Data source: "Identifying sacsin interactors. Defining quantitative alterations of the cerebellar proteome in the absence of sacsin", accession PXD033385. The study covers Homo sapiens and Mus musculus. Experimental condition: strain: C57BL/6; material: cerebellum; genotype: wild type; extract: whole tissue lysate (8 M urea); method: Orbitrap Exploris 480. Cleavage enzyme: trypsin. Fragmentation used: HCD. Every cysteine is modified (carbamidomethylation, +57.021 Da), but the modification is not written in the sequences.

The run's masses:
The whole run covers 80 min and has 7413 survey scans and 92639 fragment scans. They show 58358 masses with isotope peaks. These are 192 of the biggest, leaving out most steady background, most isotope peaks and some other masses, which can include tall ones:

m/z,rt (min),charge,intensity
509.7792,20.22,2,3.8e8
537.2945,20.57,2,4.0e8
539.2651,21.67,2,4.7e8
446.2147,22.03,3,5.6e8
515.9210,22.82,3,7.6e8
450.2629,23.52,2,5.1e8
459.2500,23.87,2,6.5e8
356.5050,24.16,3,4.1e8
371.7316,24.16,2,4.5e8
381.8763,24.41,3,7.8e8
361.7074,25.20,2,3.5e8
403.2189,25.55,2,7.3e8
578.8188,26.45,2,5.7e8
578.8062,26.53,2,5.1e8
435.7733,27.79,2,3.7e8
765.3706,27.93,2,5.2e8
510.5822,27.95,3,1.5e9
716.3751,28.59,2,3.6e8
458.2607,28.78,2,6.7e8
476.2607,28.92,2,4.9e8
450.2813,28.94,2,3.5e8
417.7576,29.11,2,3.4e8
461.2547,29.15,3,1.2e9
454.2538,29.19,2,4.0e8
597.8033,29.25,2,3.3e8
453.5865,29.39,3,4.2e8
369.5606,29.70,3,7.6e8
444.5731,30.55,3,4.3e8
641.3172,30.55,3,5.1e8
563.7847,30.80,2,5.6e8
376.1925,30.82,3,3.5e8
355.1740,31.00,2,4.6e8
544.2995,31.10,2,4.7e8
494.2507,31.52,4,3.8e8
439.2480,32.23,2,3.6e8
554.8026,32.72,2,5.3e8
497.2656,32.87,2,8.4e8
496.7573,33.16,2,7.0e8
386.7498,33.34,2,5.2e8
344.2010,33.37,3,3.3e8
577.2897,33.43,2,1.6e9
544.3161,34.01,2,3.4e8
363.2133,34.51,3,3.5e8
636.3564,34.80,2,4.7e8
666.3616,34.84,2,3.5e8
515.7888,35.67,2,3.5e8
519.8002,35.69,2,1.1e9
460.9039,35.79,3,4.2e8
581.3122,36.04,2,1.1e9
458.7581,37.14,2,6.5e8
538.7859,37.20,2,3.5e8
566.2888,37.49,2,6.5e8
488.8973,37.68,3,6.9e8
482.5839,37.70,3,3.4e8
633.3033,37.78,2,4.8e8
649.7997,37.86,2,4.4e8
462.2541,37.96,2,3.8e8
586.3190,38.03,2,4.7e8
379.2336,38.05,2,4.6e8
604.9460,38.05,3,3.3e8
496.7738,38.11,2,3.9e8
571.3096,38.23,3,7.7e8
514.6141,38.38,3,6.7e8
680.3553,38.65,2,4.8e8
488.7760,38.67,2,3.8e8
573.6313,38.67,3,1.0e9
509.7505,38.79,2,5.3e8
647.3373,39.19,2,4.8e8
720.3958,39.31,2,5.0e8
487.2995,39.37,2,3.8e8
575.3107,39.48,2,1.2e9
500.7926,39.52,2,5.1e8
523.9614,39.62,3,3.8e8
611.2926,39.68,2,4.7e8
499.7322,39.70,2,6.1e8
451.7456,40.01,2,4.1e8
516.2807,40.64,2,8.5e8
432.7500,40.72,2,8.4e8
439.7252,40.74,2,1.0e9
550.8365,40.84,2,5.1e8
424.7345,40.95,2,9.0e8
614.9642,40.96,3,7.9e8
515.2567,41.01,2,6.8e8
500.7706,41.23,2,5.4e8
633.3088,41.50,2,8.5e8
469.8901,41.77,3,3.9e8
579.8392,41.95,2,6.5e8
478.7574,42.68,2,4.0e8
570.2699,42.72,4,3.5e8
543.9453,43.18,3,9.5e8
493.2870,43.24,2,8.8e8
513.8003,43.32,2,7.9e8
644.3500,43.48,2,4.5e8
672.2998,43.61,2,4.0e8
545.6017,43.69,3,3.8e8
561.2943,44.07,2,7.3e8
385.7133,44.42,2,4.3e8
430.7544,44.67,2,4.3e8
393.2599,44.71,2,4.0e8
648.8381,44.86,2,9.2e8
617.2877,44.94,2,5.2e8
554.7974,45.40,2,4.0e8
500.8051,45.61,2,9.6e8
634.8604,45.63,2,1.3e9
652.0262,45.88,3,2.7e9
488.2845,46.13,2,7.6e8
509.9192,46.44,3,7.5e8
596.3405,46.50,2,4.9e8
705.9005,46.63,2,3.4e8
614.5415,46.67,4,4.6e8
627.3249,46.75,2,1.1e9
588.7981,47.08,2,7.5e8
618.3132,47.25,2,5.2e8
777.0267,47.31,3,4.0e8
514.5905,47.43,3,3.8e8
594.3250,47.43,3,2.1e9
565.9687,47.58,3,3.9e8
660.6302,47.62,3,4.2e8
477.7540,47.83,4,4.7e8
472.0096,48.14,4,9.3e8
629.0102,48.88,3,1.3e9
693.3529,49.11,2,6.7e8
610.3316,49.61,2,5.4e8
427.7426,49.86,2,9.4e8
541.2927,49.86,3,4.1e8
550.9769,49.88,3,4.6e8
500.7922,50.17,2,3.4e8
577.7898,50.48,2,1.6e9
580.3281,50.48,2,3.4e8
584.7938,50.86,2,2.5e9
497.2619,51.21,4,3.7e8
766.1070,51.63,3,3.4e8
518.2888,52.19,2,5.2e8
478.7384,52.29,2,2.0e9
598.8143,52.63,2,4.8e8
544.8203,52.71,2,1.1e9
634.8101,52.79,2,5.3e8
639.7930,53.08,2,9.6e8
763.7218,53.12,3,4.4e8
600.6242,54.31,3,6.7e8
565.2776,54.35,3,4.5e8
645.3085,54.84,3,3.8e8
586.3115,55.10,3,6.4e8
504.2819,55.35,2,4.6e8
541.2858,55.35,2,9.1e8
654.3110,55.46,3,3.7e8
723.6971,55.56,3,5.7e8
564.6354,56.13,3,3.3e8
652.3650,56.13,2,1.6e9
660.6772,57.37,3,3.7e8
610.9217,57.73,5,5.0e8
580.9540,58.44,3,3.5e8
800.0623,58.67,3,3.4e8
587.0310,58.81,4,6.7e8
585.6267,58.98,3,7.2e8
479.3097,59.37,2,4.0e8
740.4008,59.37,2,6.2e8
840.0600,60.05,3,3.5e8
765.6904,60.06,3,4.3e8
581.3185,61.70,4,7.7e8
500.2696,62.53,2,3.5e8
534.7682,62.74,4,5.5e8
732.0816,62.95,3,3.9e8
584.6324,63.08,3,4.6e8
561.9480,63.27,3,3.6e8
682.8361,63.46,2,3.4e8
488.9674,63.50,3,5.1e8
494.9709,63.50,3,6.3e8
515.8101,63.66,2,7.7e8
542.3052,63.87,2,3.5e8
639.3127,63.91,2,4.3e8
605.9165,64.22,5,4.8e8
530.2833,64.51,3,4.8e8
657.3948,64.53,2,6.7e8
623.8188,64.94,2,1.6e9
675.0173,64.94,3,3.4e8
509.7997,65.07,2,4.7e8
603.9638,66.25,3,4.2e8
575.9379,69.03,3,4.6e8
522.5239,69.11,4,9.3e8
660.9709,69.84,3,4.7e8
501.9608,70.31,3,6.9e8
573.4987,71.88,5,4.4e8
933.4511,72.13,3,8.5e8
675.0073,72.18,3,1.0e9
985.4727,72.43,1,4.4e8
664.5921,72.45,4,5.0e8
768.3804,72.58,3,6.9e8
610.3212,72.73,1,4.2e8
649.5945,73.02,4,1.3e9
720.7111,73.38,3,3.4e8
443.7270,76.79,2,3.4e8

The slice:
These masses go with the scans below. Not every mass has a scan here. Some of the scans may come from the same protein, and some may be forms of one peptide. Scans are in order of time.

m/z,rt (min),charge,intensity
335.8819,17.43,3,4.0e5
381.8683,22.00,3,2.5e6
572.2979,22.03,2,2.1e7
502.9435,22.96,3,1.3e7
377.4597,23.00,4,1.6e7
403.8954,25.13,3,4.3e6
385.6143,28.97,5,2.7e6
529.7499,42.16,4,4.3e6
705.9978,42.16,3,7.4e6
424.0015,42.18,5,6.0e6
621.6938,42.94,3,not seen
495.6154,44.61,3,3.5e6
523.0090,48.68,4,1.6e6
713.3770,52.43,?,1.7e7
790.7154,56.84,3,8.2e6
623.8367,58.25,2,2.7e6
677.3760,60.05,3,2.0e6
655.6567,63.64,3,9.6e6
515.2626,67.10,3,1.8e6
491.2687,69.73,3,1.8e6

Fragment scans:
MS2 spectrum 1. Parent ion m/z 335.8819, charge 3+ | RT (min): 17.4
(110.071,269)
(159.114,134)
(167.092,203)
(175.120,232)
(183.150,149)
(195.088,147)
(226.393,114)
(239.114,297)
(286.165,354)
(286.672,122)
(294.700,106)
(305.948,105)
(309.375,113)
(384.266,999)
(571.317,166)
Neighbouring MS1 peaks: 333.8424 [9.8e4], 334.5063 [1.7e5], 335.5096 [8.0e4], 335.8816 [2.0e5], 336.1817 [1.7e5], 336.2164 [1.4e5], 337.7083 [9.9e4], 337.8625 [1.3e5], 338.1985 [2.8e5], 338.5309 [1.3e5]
Matched peaks:
ion	m/z
y1	175.120
y6²⁺	384.266
b2	239.114
H immonium	110.071
Peptide: THPLLIRR, probability 80%; else THPLLLRR, probability 5%
Source protein: DmX-like protein 2 (Dmxl2, Q8BPN8) (or a close relative)

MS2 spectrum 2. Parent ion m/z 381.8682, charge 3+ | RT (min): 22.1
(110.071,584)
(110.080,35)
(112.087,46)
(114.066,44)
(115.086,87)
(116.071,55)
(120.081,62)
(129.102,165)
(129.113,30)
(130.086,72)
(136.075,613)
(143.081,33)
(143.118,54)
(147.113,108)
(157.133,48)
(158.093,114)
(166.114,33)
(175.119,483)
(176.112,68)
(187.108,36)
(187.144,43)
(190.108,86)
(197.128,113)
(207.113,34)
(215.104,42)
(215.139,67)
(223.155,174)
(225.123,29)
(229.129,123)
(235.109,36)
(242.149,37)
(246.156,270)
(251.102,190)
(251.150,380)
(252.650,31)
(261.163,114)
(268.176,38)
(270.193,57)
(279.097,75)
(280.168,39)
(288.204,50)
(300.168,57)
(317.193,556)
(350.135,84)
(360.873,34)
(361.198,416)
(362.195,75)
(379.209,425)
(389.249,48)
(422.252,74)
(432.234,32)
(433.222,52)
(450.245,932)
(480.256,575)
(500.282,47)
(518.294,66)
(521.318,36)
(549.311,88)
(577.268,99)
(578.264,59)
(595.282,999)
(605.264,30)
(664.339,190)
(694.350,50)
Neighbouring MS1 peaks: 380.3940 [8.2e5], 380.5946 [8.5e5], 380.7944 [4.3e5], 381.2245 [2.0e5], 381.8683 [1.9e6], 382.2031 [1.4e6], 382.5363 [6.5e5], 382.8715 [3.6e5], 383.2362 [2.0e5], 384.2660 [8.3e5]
Matched peaks:
ion	m/z
y1	175.119
y2	246.156
y3	317.193
y4	480.256
y5	595.282
y6	694.350
b2	251.150
b3	379.209
b3²⁺	190.108
b4	450.245
b5	549.311
b6	664.339
y1-NH3	158.093
y2-NH3	229.129
y3-NH3	300.168
y5-H2O	577.268
b3-H2O	361.198
b4-H2O	432.234
b4-NH3	433.222
a2	223.155
a4	422.252
a5	521.318
internal AA-CO	115.086
internal AA	143.081
internal VD-CO	187.108
internal YA-CO	207.113
internal VD	215.104
internal YA	235.109
internal LQ	242.149
internal DY-CO	251.102
internal DY	279.097
internal DYA	350.135
H immonium	110.071
R-NH3 immonium	112.087
R immonium	129.113
Y immonium	136.075
Peptide: HLQAVDYAAR, probability 99%
Source protein: Synaptic vesicle glycoprotein 2A (Sv2a, Q9JIS5)

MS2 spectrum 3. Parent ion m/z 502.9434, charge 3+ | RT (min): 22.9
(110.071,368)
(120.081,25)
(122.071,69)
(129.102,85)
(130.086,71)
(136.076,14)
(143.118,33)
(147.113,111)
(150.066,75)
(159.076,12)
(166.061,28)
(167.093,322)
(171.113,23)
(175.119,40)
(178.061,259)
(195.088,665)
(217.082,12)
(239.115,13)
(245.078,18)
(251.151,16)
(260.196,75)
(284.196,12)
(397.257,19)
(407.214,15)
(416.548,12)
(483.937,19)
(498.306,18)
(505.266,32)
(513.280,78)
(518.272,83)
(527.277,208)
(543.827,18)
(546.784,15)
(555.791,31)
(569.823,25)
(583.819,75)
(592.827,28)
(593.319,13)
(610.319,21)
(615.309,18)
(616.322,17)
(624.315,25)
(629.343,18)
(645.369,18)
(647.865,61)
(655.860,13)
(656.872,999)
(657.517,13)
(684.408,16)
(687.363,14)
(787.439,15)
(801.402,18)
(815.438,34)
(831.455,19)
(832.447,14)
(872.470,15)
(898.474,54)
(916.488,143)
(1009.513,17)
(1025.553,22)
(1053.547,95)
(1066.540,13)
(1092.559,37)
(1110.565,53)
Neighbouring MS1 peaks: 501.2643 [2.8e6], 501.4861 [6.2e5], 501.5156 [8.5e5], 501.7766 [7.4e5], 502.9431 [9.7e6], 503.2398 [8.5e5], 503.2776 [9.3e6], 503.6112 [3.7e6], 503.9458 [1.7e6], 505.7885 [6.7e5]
Matched peaks:
ion	m/z
y1	147.113
y2	260.196
y3	397.257
y4	498.306
y6	684.408
y9²⁺	543.827
y11²⁺	656.872
y12³⁺	483.937
b2	195.088
b9	1009.513
b9²⁺	505.266
b10	1110.565
b10²⁺	555.791
b11²⁺	624.315
y1-H2O	129.102
y1-NH3	130.086
y11-H2O²⁺	647.865
b10-H2O	1092.559
b10-H2O²⁺	546.784
b11-H2O²⁺	615.309
a2	167.093
internal TH	239.115
internal HI	251.151
internal PERVF	629.343
H immonium	110.071
F immonium	120.081
Peptide: GHPERVFSVTHIK, probability 99%
Source protein: Synaptic vesicle glycoprotein 2A (Sv2a, Q9JIS5)

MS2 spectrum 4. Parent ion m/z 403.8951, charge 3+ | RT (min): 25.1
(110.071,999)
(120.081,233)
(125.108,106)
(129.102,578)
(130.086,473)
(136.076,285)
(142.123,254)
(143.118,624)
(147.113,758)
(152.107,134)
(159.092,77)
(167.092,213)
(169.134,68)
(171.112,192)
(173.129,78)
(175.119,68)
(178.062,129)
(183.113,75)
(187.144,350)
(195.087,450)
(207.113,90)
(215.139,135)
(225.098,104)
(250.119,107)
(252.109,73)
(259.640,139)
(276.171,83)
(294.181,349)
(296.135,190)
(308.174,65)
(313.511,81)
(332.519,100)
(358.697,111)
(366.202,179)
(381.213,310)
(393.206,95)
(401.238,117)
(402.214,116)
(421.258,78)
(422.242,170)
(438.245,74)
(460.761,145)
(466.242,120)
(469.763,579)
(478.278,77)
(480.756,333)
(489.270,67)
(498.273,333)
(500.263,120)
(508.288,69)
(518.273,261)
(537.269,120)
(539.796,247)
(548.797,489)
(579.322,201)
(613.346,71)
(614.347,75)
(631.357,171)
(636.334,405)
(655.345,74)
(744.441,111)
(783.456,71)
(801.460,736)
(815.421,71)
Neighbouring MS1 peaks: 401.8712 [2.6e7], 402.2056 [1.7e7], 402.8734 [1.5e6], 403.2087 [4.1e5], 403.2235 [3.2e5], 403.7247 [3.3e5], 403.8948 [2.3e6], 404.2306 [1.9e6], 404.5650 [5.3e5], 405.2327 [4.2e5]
Matched peaks:
ion	m/z
y1	147.113
y2	294.181
y3	381.213
y4	518.273
y4²⁺	259.640
y5	631.357
y6	744.441
y7	801.460
y7²⁺	401.238
y8²⁺	469.763
y8³⁺	313.511
y9²⁺	498.273
y9³⁺	332.519
y10²⁺	548.797
y10³⁺	366.202
b2	215.139
b5	466.242
b6	579.322
y1-H2O	129.102
y1-NH3	130.086
y2-H2O	276.171
y4-H2O	500.263
y5-H2O	613.346
y7-H2O	783.456
y8-H2O²⁺	460.761
y9-H2O²⁺	489.270
y10-H2O²⁺	539.796
a2	187.144
a5	438.245
internal GL-CO	143.118
internal GH-CO	167.092
internal GL	171.112
internal GH	195.087
internal HS	225.098
internal GHG	252.109
internal TGH	296.135
internal HGLI	421.258
H immonium	110.071
F immonium	120.081
Peptide: LTGHGLIHSFK, probability 99%
Source protein: DmX-like protein 2 (Dmxl2, Q8BPN8)

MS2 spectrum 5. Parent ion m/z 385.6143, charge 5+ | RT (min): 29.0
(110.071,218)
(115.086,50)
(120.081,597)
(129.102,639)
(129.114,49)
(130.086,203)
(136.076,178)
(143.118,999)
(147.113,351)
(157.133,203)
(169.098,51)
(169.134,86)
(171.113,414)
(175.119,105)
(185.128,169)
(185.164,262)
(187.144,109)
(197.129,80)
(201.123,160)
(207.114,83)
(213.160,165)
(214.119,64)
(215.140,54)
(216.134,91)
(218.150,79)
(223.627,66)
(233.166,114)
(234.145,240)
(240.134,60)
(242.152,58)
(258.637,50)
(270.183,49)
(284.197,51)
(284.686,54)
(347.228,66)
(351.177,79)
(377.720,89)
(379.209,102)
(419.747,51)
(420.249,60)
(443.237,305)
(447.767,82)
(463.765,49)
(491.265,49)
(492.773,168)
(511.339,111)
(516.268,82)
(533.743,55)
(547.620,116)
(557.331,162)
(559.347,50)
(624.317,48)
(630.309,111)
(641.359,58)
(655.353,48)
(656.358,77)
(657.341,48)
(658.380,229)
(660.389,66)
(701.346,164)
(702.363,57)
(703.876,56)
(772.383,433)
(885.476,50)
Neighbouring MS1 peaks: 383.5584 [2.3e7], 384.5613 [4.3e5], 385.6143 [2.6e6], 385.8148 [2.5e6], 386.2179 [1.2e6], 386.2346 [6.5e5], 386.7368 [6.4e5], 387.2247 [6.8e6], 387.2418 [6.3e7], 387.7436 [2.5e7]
Matched peaks:
ion	m/z
y1	147.113
y2	234.145
y3	347.228
y12²⁺	703.876
y14³⁺	547.620
b2	185.128
b3	284.197
y1-H2O	129.102
y1-NH3	130.086
y2-H2O	216.134
a2	157.133
internal AVA	242.152
H immonium	110.071
F immonium	120.081
Y immonium	136.076
Peptide: LAVAYKQPIHHN(deam)GFISK, probability 60%; else LAVAYKQ(deam)PIHHNGFISK, probability 5%
Source protein: DmX-like protein 2 (Dmxl2, Q8BPN8), if the peptide is right

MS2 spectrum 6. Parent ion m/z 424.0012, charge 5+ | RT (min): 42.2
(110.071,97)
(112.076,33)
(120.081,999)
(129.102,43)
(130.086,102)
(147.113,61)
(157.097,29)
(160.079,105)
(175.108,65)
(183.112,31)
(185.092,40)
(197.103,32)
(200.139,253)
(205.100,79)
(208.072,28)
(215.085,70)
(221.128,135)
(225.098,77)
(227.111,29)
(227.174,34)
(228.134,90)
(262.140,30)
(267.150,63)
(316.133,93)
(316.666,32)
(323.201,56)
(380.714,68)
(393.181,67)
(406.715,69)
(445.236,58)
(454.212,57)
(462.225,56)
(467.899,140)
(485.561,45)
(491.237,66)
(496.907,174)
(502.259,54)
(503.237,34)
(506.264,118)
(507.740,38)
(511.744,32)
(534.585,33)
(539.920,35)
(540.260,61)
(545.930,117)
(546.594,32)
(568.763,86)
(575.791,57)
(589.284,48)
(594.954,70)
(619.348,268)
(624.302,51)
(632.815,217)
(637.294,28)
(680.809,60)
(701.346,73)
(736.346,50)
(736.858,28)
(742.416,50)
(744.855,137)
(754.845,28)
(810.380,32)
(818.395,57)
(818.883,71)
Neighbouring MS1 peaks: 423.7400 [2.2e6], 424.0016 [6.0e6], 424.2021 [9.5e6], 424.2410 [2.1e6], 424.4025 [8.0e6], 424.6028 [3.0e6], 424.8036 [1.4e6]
Matched peaks:
ion	m/z
y1	147.113
y4²⁺	323.201
y5²⁺	380.714
y6²⁺	445.236
y7²⁺	502.259
y8²⁺	575.791
y9²⁺	632.815
y10²⁺	701.346
y10³⁺	467.899
y11²⁺	744.855
y11³⁺	496.907
y12²⁺	818.395
y12³⁺	545.930
y13³⁺	594.954
y1-H2O	129.102
y1-NH3	130.086
y5-H2O	742.416
y9-NH3²⁺	624.302
y11-NH3²⁺	736.346
b2-H2O	215.085
b3-H2O	316.133
a2	205.100
internal SH-CO	197.103
internal SH	225.098
H immonium	110.071
F immonium	120.081
Peptide: MTTFFSHNFNEDRWRK, probability 99%
Source protein: DmX-like protein 2 (Dmxl2, Q8BPN8)

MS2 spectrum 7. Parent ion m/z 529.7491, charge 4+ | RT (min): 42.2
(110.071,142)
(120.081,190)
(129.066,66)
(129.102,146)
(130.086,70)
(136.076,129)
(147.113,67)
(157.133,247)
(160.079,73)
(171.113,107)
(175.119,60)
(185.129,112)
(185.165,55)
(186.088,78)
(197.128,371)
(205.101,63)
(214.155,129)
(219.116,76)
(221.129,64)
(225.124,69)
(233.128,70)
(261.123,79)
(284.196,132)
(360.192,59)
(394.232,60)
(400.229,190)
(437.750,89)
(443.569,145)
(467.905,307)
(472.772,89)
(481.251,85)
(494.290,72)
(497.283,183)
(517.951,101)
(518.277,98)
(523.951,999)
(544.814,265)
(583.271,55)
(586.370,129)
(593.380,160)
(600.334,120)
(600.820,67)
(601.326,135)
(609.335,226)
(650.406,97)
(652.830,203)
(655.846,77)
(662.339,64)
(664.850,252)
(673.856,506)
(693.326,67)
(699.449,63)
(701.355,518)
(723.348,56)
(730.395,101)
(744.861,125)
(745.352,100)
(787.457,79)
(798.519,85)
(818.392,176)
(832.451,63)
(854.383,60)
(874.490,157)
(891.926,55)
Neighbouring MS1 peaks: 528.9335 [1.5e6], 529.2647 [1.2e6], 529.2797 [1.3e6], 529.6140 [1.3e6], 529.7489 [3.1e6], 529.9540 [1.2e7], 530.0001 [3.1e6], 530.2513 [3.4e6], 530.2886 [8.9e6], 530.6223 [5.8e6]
Same neutral mass as scan 6, in a different charge state and at about the same time. Shared peaks include that scan's y1, y10²⁺, y10³⁺, y11²⁺ and y12²⁺.
Matched peaks:
ion	m/z
y1	147.113
y10²⁺	701.355
y10³⁺	467.905
y11²⁺	744.861
y12²⁺	818.392
y13²⁺	891.926
y1-H2O	129.102
y1-NH3	130.086
a2	205.101
H immonium	110.071
F immonium	120.081
Peptide: MTTFFSHNFNEDRWRK, probability 90%
Source protein: DmX-like protein 2 (Dmxl2, Q8BPN8)

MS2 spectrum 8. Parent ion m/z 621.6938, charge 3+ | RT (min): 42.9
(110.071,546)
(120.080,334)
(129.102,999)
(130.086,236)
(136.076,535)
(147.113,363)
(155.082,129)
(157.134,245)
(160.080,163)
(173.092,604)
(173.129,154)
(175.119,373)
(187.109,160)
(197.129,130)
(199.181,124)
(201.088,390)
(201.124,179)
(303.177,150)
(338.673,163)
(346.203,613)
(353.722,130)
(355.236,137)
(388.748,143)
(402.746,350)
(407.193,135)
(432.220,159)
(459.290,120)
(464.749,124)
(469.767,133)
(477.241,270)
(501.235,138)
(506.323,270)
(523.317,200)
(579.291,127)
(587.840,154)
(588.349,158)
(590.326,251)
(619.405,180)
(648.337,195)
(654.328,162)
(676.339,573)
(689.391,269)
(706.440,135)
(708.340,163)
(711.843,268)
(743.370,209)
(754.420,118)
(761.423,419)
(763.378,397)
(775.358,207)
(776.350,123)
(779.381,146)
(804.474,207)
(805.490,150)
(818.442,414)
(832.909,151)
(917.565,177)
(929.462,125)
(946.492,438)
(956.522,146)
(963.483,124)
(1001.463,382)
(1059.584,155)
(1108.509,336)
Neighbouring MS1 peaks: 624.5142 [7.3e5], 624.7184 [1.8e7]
Matched peaks:
ion	m/z
y1	175.119
y4	477.241
y5	590.326
y6	689.391
y7	818.442
y8	946.492
y9	1059.584
b4	506.323
b6²⁺	346.203
b7	804.474
b7²⁺	402.746
b8	917.565
b8²⁺	459.290
b9²⁺	523.317
b10²⁺	587.840
y8-NH3	929.462
y8-H2O²⁺	464.749
internal LIQ	355.236
H immonium	110.071
Peptide: VLRHNALIQEVISQSR, probability 90%
Source protein: Cullin-2 (Cul2, Q9D4H8)

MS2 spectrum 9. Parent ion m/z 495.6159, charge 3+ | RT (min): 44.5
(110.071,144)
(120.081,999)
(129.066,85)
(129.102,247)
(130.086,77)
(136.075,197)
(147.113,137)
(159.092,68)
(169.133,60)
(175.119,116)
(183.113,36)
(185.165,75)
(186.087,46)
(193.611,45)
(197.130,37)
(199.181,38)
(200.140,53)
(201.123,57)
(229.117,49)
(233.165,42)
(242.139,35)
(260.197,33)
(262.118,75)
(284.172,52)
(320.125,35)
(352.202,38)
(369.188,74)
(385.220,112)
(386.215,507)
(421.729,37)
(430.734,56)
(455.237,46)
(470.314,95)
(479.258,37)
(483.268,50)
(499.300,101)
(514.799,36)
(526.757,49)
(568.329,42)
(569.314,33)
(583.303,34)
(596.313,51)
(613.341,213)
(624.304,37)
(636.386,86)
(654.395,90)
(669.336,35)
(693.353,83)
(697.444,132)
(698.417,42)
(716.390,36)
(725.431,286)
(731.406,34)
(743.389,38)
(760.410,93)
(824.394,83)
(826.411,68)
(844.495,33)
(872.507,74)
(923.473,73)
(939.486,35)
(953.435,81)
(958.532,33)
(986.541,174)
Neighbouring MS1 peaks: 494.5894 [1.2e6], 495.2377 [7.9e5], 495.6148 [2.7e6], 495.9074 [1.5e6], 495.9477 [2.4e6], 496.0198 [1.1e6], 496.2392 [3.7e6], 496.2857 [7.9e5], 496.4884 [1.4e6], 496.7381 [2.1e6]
Matched peaks:
ion	m/z
y1	175.119
y3	386.215
y3²⁺	193.611
y4	499.300
y5	613.341
y6	760.410
b4	470.314
b6	654.395
b7	725.431
b8	872.507
b9	986.541
y3-NH3	369.188
y5-NH3	596.313
y6-NH3	743.389
b6-H2O	636.386
internal FN	262.118
F immonium	120.081
Peptide: TRVLPSAFNIPNR, probability 98%
Source protein: DmX-like protein 2 (Dmxl2, Q8BPN8)

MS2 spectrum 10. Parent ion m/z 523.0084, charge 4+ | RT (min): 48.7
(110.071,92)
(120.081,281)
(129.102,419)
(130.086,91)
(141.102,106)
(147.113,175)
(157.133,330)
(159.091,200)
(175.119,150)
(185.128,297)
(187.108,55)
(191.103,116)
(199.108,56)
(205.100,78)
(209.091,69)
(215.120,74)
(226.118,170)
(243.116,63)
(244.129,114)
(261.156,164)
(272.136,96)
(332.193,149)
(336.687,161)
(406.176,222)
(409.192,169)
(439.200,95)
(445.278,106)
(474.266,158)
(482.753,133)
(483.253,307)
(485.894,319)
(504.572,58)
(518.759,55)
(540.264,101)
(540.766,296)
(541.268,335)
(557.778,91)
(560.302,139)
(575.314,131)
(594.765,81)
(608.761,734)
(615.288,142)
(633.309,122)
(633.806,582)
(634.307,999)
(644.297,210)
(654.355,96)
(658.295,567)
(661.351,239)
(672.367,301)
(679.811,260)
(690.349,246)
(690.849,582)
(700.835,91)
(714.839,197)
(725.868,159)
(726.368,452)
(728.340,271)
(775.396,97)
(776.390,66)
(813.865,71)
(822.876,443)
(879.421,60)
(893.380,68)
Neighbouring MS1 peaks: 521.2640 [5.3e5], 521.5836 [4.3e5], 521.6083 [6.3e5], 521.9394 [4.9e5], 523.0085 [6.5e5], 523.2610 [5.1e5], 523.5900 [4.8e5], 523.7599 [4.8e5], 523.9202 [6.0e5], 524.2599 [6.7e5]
Matched peaks:
ion	m/z
y1	147.113
y2	261.156
y3	332.193
y4	445.278
y5	560.302
y6	661.351
y10²⁺	575.314
y13²⁺	775.396
b2	272.136
b3	409.192
b3²⁺	205.100
b9²⁺	608.761
b9³⁺	406.176
b10²⁺	658.295
b10³⁺	439.200
b11²⁺	714.839
b13²⁺	822.876
b14²⁺	879.421
y1-H2O	129.102
y1-NH3	130.086
y2-NH3	244.129
b13-H2O²⁺	813.865
H immonium	110.071
F immonium	120.081
Peptide: RDHMEDRFEVLTDLANK, probability 99%
Source protein: Protein phosphatase 1L (Ppm1l, Q8BHN0)

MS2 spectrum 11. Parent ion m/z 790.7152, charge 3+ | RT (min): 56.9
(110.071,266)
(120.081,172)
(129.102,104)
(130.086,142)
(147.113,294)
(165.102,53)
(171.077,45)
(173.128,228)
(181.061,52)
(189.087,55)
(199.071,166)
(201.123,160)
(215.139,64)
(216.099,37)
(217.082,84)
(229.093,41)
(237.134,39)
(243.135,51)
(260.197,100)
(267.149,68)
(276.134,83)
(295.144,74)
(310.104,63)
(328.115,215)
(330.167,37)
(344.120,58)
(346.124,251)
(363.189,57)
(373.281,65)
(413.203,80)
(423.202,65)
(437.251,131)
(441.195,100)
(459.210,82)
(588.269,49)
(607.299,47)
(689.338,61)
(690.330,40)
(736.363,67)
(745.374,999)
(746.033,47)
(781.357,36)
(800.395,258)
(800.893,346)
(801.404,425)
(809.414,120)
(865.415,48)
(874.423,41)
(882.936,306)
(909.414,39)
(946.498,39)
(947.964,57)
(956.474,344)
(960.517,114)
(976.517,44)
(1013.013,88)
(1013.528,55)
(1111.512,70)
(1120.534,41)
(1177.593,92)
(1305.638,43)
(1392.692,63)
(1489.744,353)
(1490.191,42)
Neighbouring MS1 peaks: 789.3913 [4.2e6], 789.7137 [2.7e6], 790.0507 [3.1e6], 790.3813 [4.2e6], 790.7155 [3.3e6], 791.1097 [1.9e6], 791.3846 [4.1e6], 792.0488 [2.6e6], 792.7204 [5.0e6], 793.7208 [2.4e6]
Matched peaks:
ion	m/z
y1	147.113
y3	363.189
y5	607.299
y7	801.404
y10	1177.593
y11	1305.638
y12	1392.692
y13	1489.744
y13²⁺	745.374
y14²⁺	809.414
y15²⁺	882.936
y16²⁺	956.474
y17²⁺	1013.013
b2	217.082
b3	346.124
b4	459.210
y1-H2O	129.102
y1-NH3	130.086
y13-H2O²⁺	736.363
y14-H2O²⁺	800.395
y14-NH3²⁺	800.893
y15-NH3²⁺	874.423
y16-NH3²⁺	947.964
b2-H2O	199.071
b3-H2O	328.115
b4-H2O	441.195
b5-H2O	588.269
a2	189.087
internal EI-CO	215.139
internal SQ	216.099
internal EI	243.135
internal FF-CO	267.149
internal FQ	276.134
internal FF	295.144
internal SEI	330.167
internal FFQ	423.202
internal PSQGYR	689.338
F immonium	120.081
Peptide: ESEIFFQPSQGYRPPPFSEK, probability 99%
Source protein: DmX-like protein 2 (Dmxl2, Q8BPN8)

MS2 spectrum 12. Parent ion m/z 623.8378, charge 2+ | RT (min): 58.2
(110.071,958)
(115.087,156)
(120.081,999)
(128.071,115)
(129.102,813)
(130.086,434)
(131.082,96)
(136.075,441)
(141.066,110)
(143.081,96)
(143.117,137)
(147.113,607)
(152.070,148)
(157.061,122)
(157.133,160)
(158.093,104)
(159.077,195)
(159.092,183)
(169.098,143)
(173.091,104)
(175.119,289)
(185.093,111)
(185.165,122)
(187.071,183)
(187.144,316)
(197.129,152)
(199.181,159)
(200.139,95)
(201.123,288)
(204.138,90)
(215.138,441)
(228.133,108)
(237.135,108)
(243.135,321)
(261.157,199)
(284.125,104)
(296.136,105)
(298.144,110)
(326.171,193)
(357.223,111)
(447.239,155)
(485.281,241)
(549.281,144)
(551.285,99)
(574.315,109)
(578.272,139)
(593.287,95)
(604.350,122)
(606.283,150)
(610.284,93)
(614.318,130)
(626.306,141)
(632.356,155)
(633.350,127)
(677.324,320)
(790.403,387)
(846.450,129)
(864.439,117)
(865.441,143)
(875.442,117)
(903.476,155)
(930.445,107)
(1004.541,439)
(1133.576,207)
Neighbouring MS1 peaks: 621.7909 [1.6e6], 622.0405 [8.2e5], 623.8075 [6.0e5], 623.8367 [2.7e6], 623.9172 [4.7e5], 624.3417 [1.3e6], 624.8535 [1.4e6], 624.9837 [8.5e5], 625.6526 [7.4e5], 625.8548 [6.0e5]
Matched peaks:
ion	m/z
y1	147.113
y2	261.157
y3	447.239
y5	677.324
y6	790.403
y7	903.476
y8	1004.541
y9	1133.576
b2	243.135
y1-H2O	129.102
y1-NH3	130.086
b3-H2O	326.171
a2	215.138
W immonium	159.092
Peptide: IETLLTEWNK, probability 99%
Source protein: DmX-like protein 2 (Dmxl2, Q8BPN8)

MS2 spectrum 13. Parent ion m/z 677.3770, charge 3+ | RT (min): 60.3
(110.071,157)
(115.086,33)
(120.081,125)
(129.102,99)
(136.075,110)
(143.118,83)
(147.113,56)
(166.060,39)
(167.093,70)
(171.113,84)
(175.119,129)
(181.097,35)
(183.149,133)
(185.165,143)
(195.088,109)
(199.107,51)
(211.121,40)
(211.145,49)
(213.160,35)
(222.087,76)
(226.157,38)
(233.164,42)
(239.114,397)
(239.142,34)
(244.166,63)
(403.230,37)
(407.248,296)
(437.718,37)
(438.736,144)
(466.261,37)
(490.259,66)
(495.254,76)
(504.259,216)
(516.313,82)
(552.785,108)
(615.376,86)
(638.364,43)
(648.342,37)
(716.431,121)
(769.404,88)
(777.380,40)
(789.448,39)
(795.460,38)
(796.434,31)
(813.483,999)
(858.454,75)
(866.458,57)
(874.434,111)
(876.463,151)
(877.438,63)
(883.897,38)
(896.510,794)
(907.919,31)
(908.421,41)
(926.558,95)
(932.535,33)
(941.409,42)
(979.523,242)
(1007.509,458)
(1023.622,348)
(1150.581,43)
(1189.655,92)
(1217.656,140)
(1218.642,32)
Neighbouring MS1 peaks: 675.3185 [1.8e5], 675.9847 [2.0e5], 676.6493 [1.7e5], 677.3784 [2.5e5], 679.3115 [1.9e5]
Matched peaks:
ion	m/z
y1	175.119
y3	403.230
y4	516.313
y5	615.376
y6	716.431
y7	813.483
y7²⁺	407.248
y8	926.558
y9	1023.622
y16²⁺	896.510
b2	239.114
b8	876.463
b8²⁺	438.736
b9	1007.509
b9²⁺	504.259
b10²⁺	552.785
b11	1217.656
b8-H2O	858.454
b9-H2O²⁺	495.254
a2	211.121
a11	1189.655
internal PT-CO	171.113
internal PT-H2O	181.097
internal PL-CO	183.149
internal VL-CO	185.165
internal PT	199.107
internal PL	211.145
internal VL	213.160
internal PRPSIS	638.364
H immonium	110.071
Peptide: THPRPSISMPLPTVLLDR, probability 99%
Source protein: DmX-like protein 2 (Dmxl2, Q8BPN8)

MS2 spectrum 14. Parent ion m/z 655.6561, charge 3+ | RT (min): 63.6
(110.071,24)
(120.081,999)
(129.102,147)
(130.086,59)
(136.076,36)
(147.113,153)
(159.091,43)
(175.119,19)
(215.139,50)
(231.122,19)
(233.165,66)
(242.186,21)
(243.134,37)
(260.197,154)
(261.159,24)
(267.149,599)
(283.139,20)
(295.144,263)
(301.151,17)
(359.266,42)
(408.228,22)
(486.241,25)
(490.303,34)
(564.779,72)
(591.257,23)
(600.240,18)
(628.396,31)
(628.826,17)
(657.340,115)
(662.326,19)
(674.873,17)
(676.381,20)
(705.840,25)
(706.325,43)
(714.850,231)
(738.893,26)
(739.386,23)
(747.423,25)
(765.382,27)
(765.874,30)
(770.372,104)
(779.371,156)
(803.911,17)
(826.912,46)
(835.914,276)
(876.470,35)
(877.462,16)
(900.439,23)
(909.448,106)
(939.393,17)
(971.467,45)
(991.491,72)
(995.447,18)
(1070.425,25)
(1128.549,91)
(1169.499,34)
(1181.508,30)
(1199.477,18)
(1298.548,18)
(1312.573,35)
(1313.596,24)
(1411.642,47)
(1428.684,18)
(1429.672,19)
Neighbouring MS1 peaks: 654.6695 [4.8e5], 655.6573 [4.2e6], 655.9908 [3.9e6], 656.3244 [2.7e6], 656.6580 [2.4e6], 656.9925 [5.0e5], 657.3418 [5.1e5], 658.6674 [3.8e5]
Matched peaks:
ion	m/z
y1	147.113
y2	260.197
y3	359.266
y4	490.303
y5	676.381
y6	747.423
y7	876.470
y8	991.491
y9	1128.549
y9²⁺	564.779
y10²⁺	628.826
y11²⁺	657.340
y12	1428.684
y12²⁺	714.850
y13²⁺	779.371
y14²⁺	835.914
y15²⁺	909.448
b2	295.144
b3	408.228
y1-H2O	129.102
y1-NH3	130.086
y2-H2O	242.186
y12-H2O²⁺	705.840
y13-H2O²⁺	770.372
y14-H2O²⁺	826.912
y15-H2O²⁺	900.439
a2	267.149
internal LE-CO	215.139
internal FL-CO	233.165
internal LE	243.134
internal FL	261.159
internal N(deam)GK	301.151
H immonium	110.071
F immonium	120.081
W immonium	159.091
Peptide: FFLEN(deam)GKHDEAWMVLK, probability 99%
Source protein: Synaptic vesicle glycoprotein 2A (Sv2a, Q9JIS5)

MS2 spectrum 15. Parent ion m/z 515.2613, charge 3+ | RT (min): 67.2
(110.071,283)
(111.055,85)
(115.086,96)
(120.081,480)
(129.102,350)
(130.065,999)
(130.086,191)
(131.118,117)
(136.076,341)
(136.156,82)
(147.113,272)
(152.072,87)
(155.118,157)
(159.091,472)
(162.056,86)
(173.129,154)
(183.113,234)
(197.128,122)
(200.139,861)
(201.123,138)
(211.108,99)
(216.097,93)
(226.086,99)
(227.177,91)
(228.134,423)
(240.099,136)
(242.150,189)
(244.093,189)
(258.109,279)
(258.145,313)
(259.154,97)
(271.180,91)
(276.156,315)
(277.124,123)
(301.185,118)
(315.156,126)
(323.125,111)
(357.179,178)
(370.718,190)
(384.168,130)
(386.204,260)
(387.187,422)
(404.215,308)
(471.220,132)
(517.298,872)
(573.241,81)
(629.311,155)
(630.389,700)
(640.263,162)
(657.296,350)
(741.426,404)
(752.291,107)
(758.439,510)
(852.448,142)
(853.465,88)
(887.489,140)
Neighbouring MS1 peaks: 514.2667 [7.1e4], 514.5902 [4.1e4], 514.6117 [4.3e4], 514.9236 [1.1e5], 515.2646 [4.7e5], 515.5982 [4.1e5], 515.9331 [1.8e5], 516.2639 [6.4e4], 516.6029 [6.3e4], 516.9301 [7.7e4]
Matched peaks:
ion	m/z
y1	147.113
y2	276.156
y3	404.215
y4	517.298
y4²⁺	259.154
y5	630.389
y6	758.439
y7	887.489
b2	228.134
b3	357.179
b4	471.220
b5	657.296
y1-H2O	129.102
y1-NH3	130.086
y2-H2O	258.145
y3-H2O	386.204
y3-NH3	387.187
y6-NH3	741.426
y6-H2O²⁺	370.718
b2-NH3	211.108
b5-NH3	640.263
a2	200.139
internal EN-CO	216.097
internal IL	227.177
internal EQ-H2O	240.099
internal QI	242.150
internal EN	244.093
internal EQ	258.109
W immonium	159.091
Peptide: NLENWEQILQEK, probability 99%
Source protein: DmX-like protein 2 (Dmxl2, Q8BPN8)

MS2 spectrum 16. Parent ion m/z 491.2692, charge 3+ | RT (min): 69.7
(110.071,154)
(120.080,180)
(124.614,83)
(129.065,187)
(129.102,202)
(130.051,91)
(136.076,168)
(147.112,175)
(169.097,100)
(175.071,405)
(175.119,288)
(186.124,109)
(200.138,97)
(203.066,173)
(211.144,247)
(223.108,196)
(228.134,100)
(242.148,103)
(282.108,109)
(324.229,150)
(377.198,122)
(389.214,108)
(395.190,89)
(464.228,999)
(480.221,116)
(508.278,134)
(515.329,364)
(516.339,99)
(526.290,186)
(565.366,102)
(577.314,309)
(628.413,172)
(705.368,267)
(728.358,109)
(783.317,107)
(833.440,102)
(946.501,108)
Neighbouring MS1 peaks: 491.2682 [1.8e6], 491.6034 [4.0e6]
Matched peaks:
ion	m/z
y1	175.119
y3	377.198
y4	464.228
y5	577.314
y6	705.368
y7	833.440
y8	946.501
b2	203.066
b5	526.290
b3-H2O	282.108
b4-H2O	395.190
b5-H2O	508.278
a2	175.071
internal PL	211.144
internal LQ	242.148
internal PLL	324.229
Peptide: DSPLLLQQISAMR, probability 99%
Source protein: Dynactin subunit 1 (Dctn1, O08788)

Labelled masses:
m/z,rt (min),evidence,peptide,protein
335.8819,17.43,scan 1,THPLLIRR (I or L uncertain),Dmxl2 (or a close relative)
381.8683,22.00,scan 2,HLQAVDYAAR,Sv2a
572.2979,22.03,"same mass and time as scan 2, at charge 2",HLQAVDYAAR,Sv2a
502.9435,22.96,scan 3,GHPERVFSVTHIK,Sv2a
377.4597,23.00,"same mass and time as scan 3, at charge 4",GHPERVFSVTHIK,Sv2a
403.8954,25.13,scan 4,LTGHGLIHSFK,Dmxl2
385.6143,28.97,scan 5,LAVAYKQPIHHN(deam)GFISK (uncertain),"Dmxl2, if the peptide is right"
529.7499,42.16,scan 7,MTTFFSHNFNEDRWRK,Dmxl2
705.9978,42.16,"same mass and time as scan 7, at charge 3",MTTFFSHNFNEDRWRK,Dmxl2
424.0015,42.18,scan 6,MTTFFSHNFNEDRWRK,Dmxl2
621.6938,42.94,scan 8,VLRHNALIQEVISQSR,Cul2
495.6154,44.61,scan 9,TRVLPSAFNIPNR,Dmxl2
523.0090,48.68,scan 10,RDHMEDRFEVLTDLANK,Ppm1l
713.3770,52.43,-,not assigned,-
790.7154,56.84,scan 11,ESEIFFQPSQGYRPPPFSEK,Dmxl2
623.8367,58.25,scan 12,IETLLTEWNK,Dmxl2
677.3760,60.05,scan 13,THPRPSISMPLPTVLLDR,Dmxl2
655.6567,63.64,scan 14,FFLEN(deam)GKHDEAWMVLK,Sv2a
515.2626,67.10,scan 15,NLENWEQILQEK,Dmxl2
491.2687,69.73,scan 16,DSPLLLQQISAMR,Dctn1

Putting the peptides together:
- Scans 1, 4, 6, 7, 9, 11, 12, 13 and 15: 8 peptides of DmX-like protein 2 (Dmxl2, Q8BPN8). These scans cover residues 476-493, 495-504, 873-892, 1690-1705, 1845-1852, 2545-2556, 2967-2977 and 3015-3027 of its 3032 residues. 1 of the peptides could also come from a close relative. Scan 5 may belong here too.
- Scans 2, 3 and 14: 3 peptides of Synaptic vesicle glycoprotein 2A (Sv2a, Q9JIS5). These scans cover residues 360-375, 386-398 and 474-483 of its 742 residues.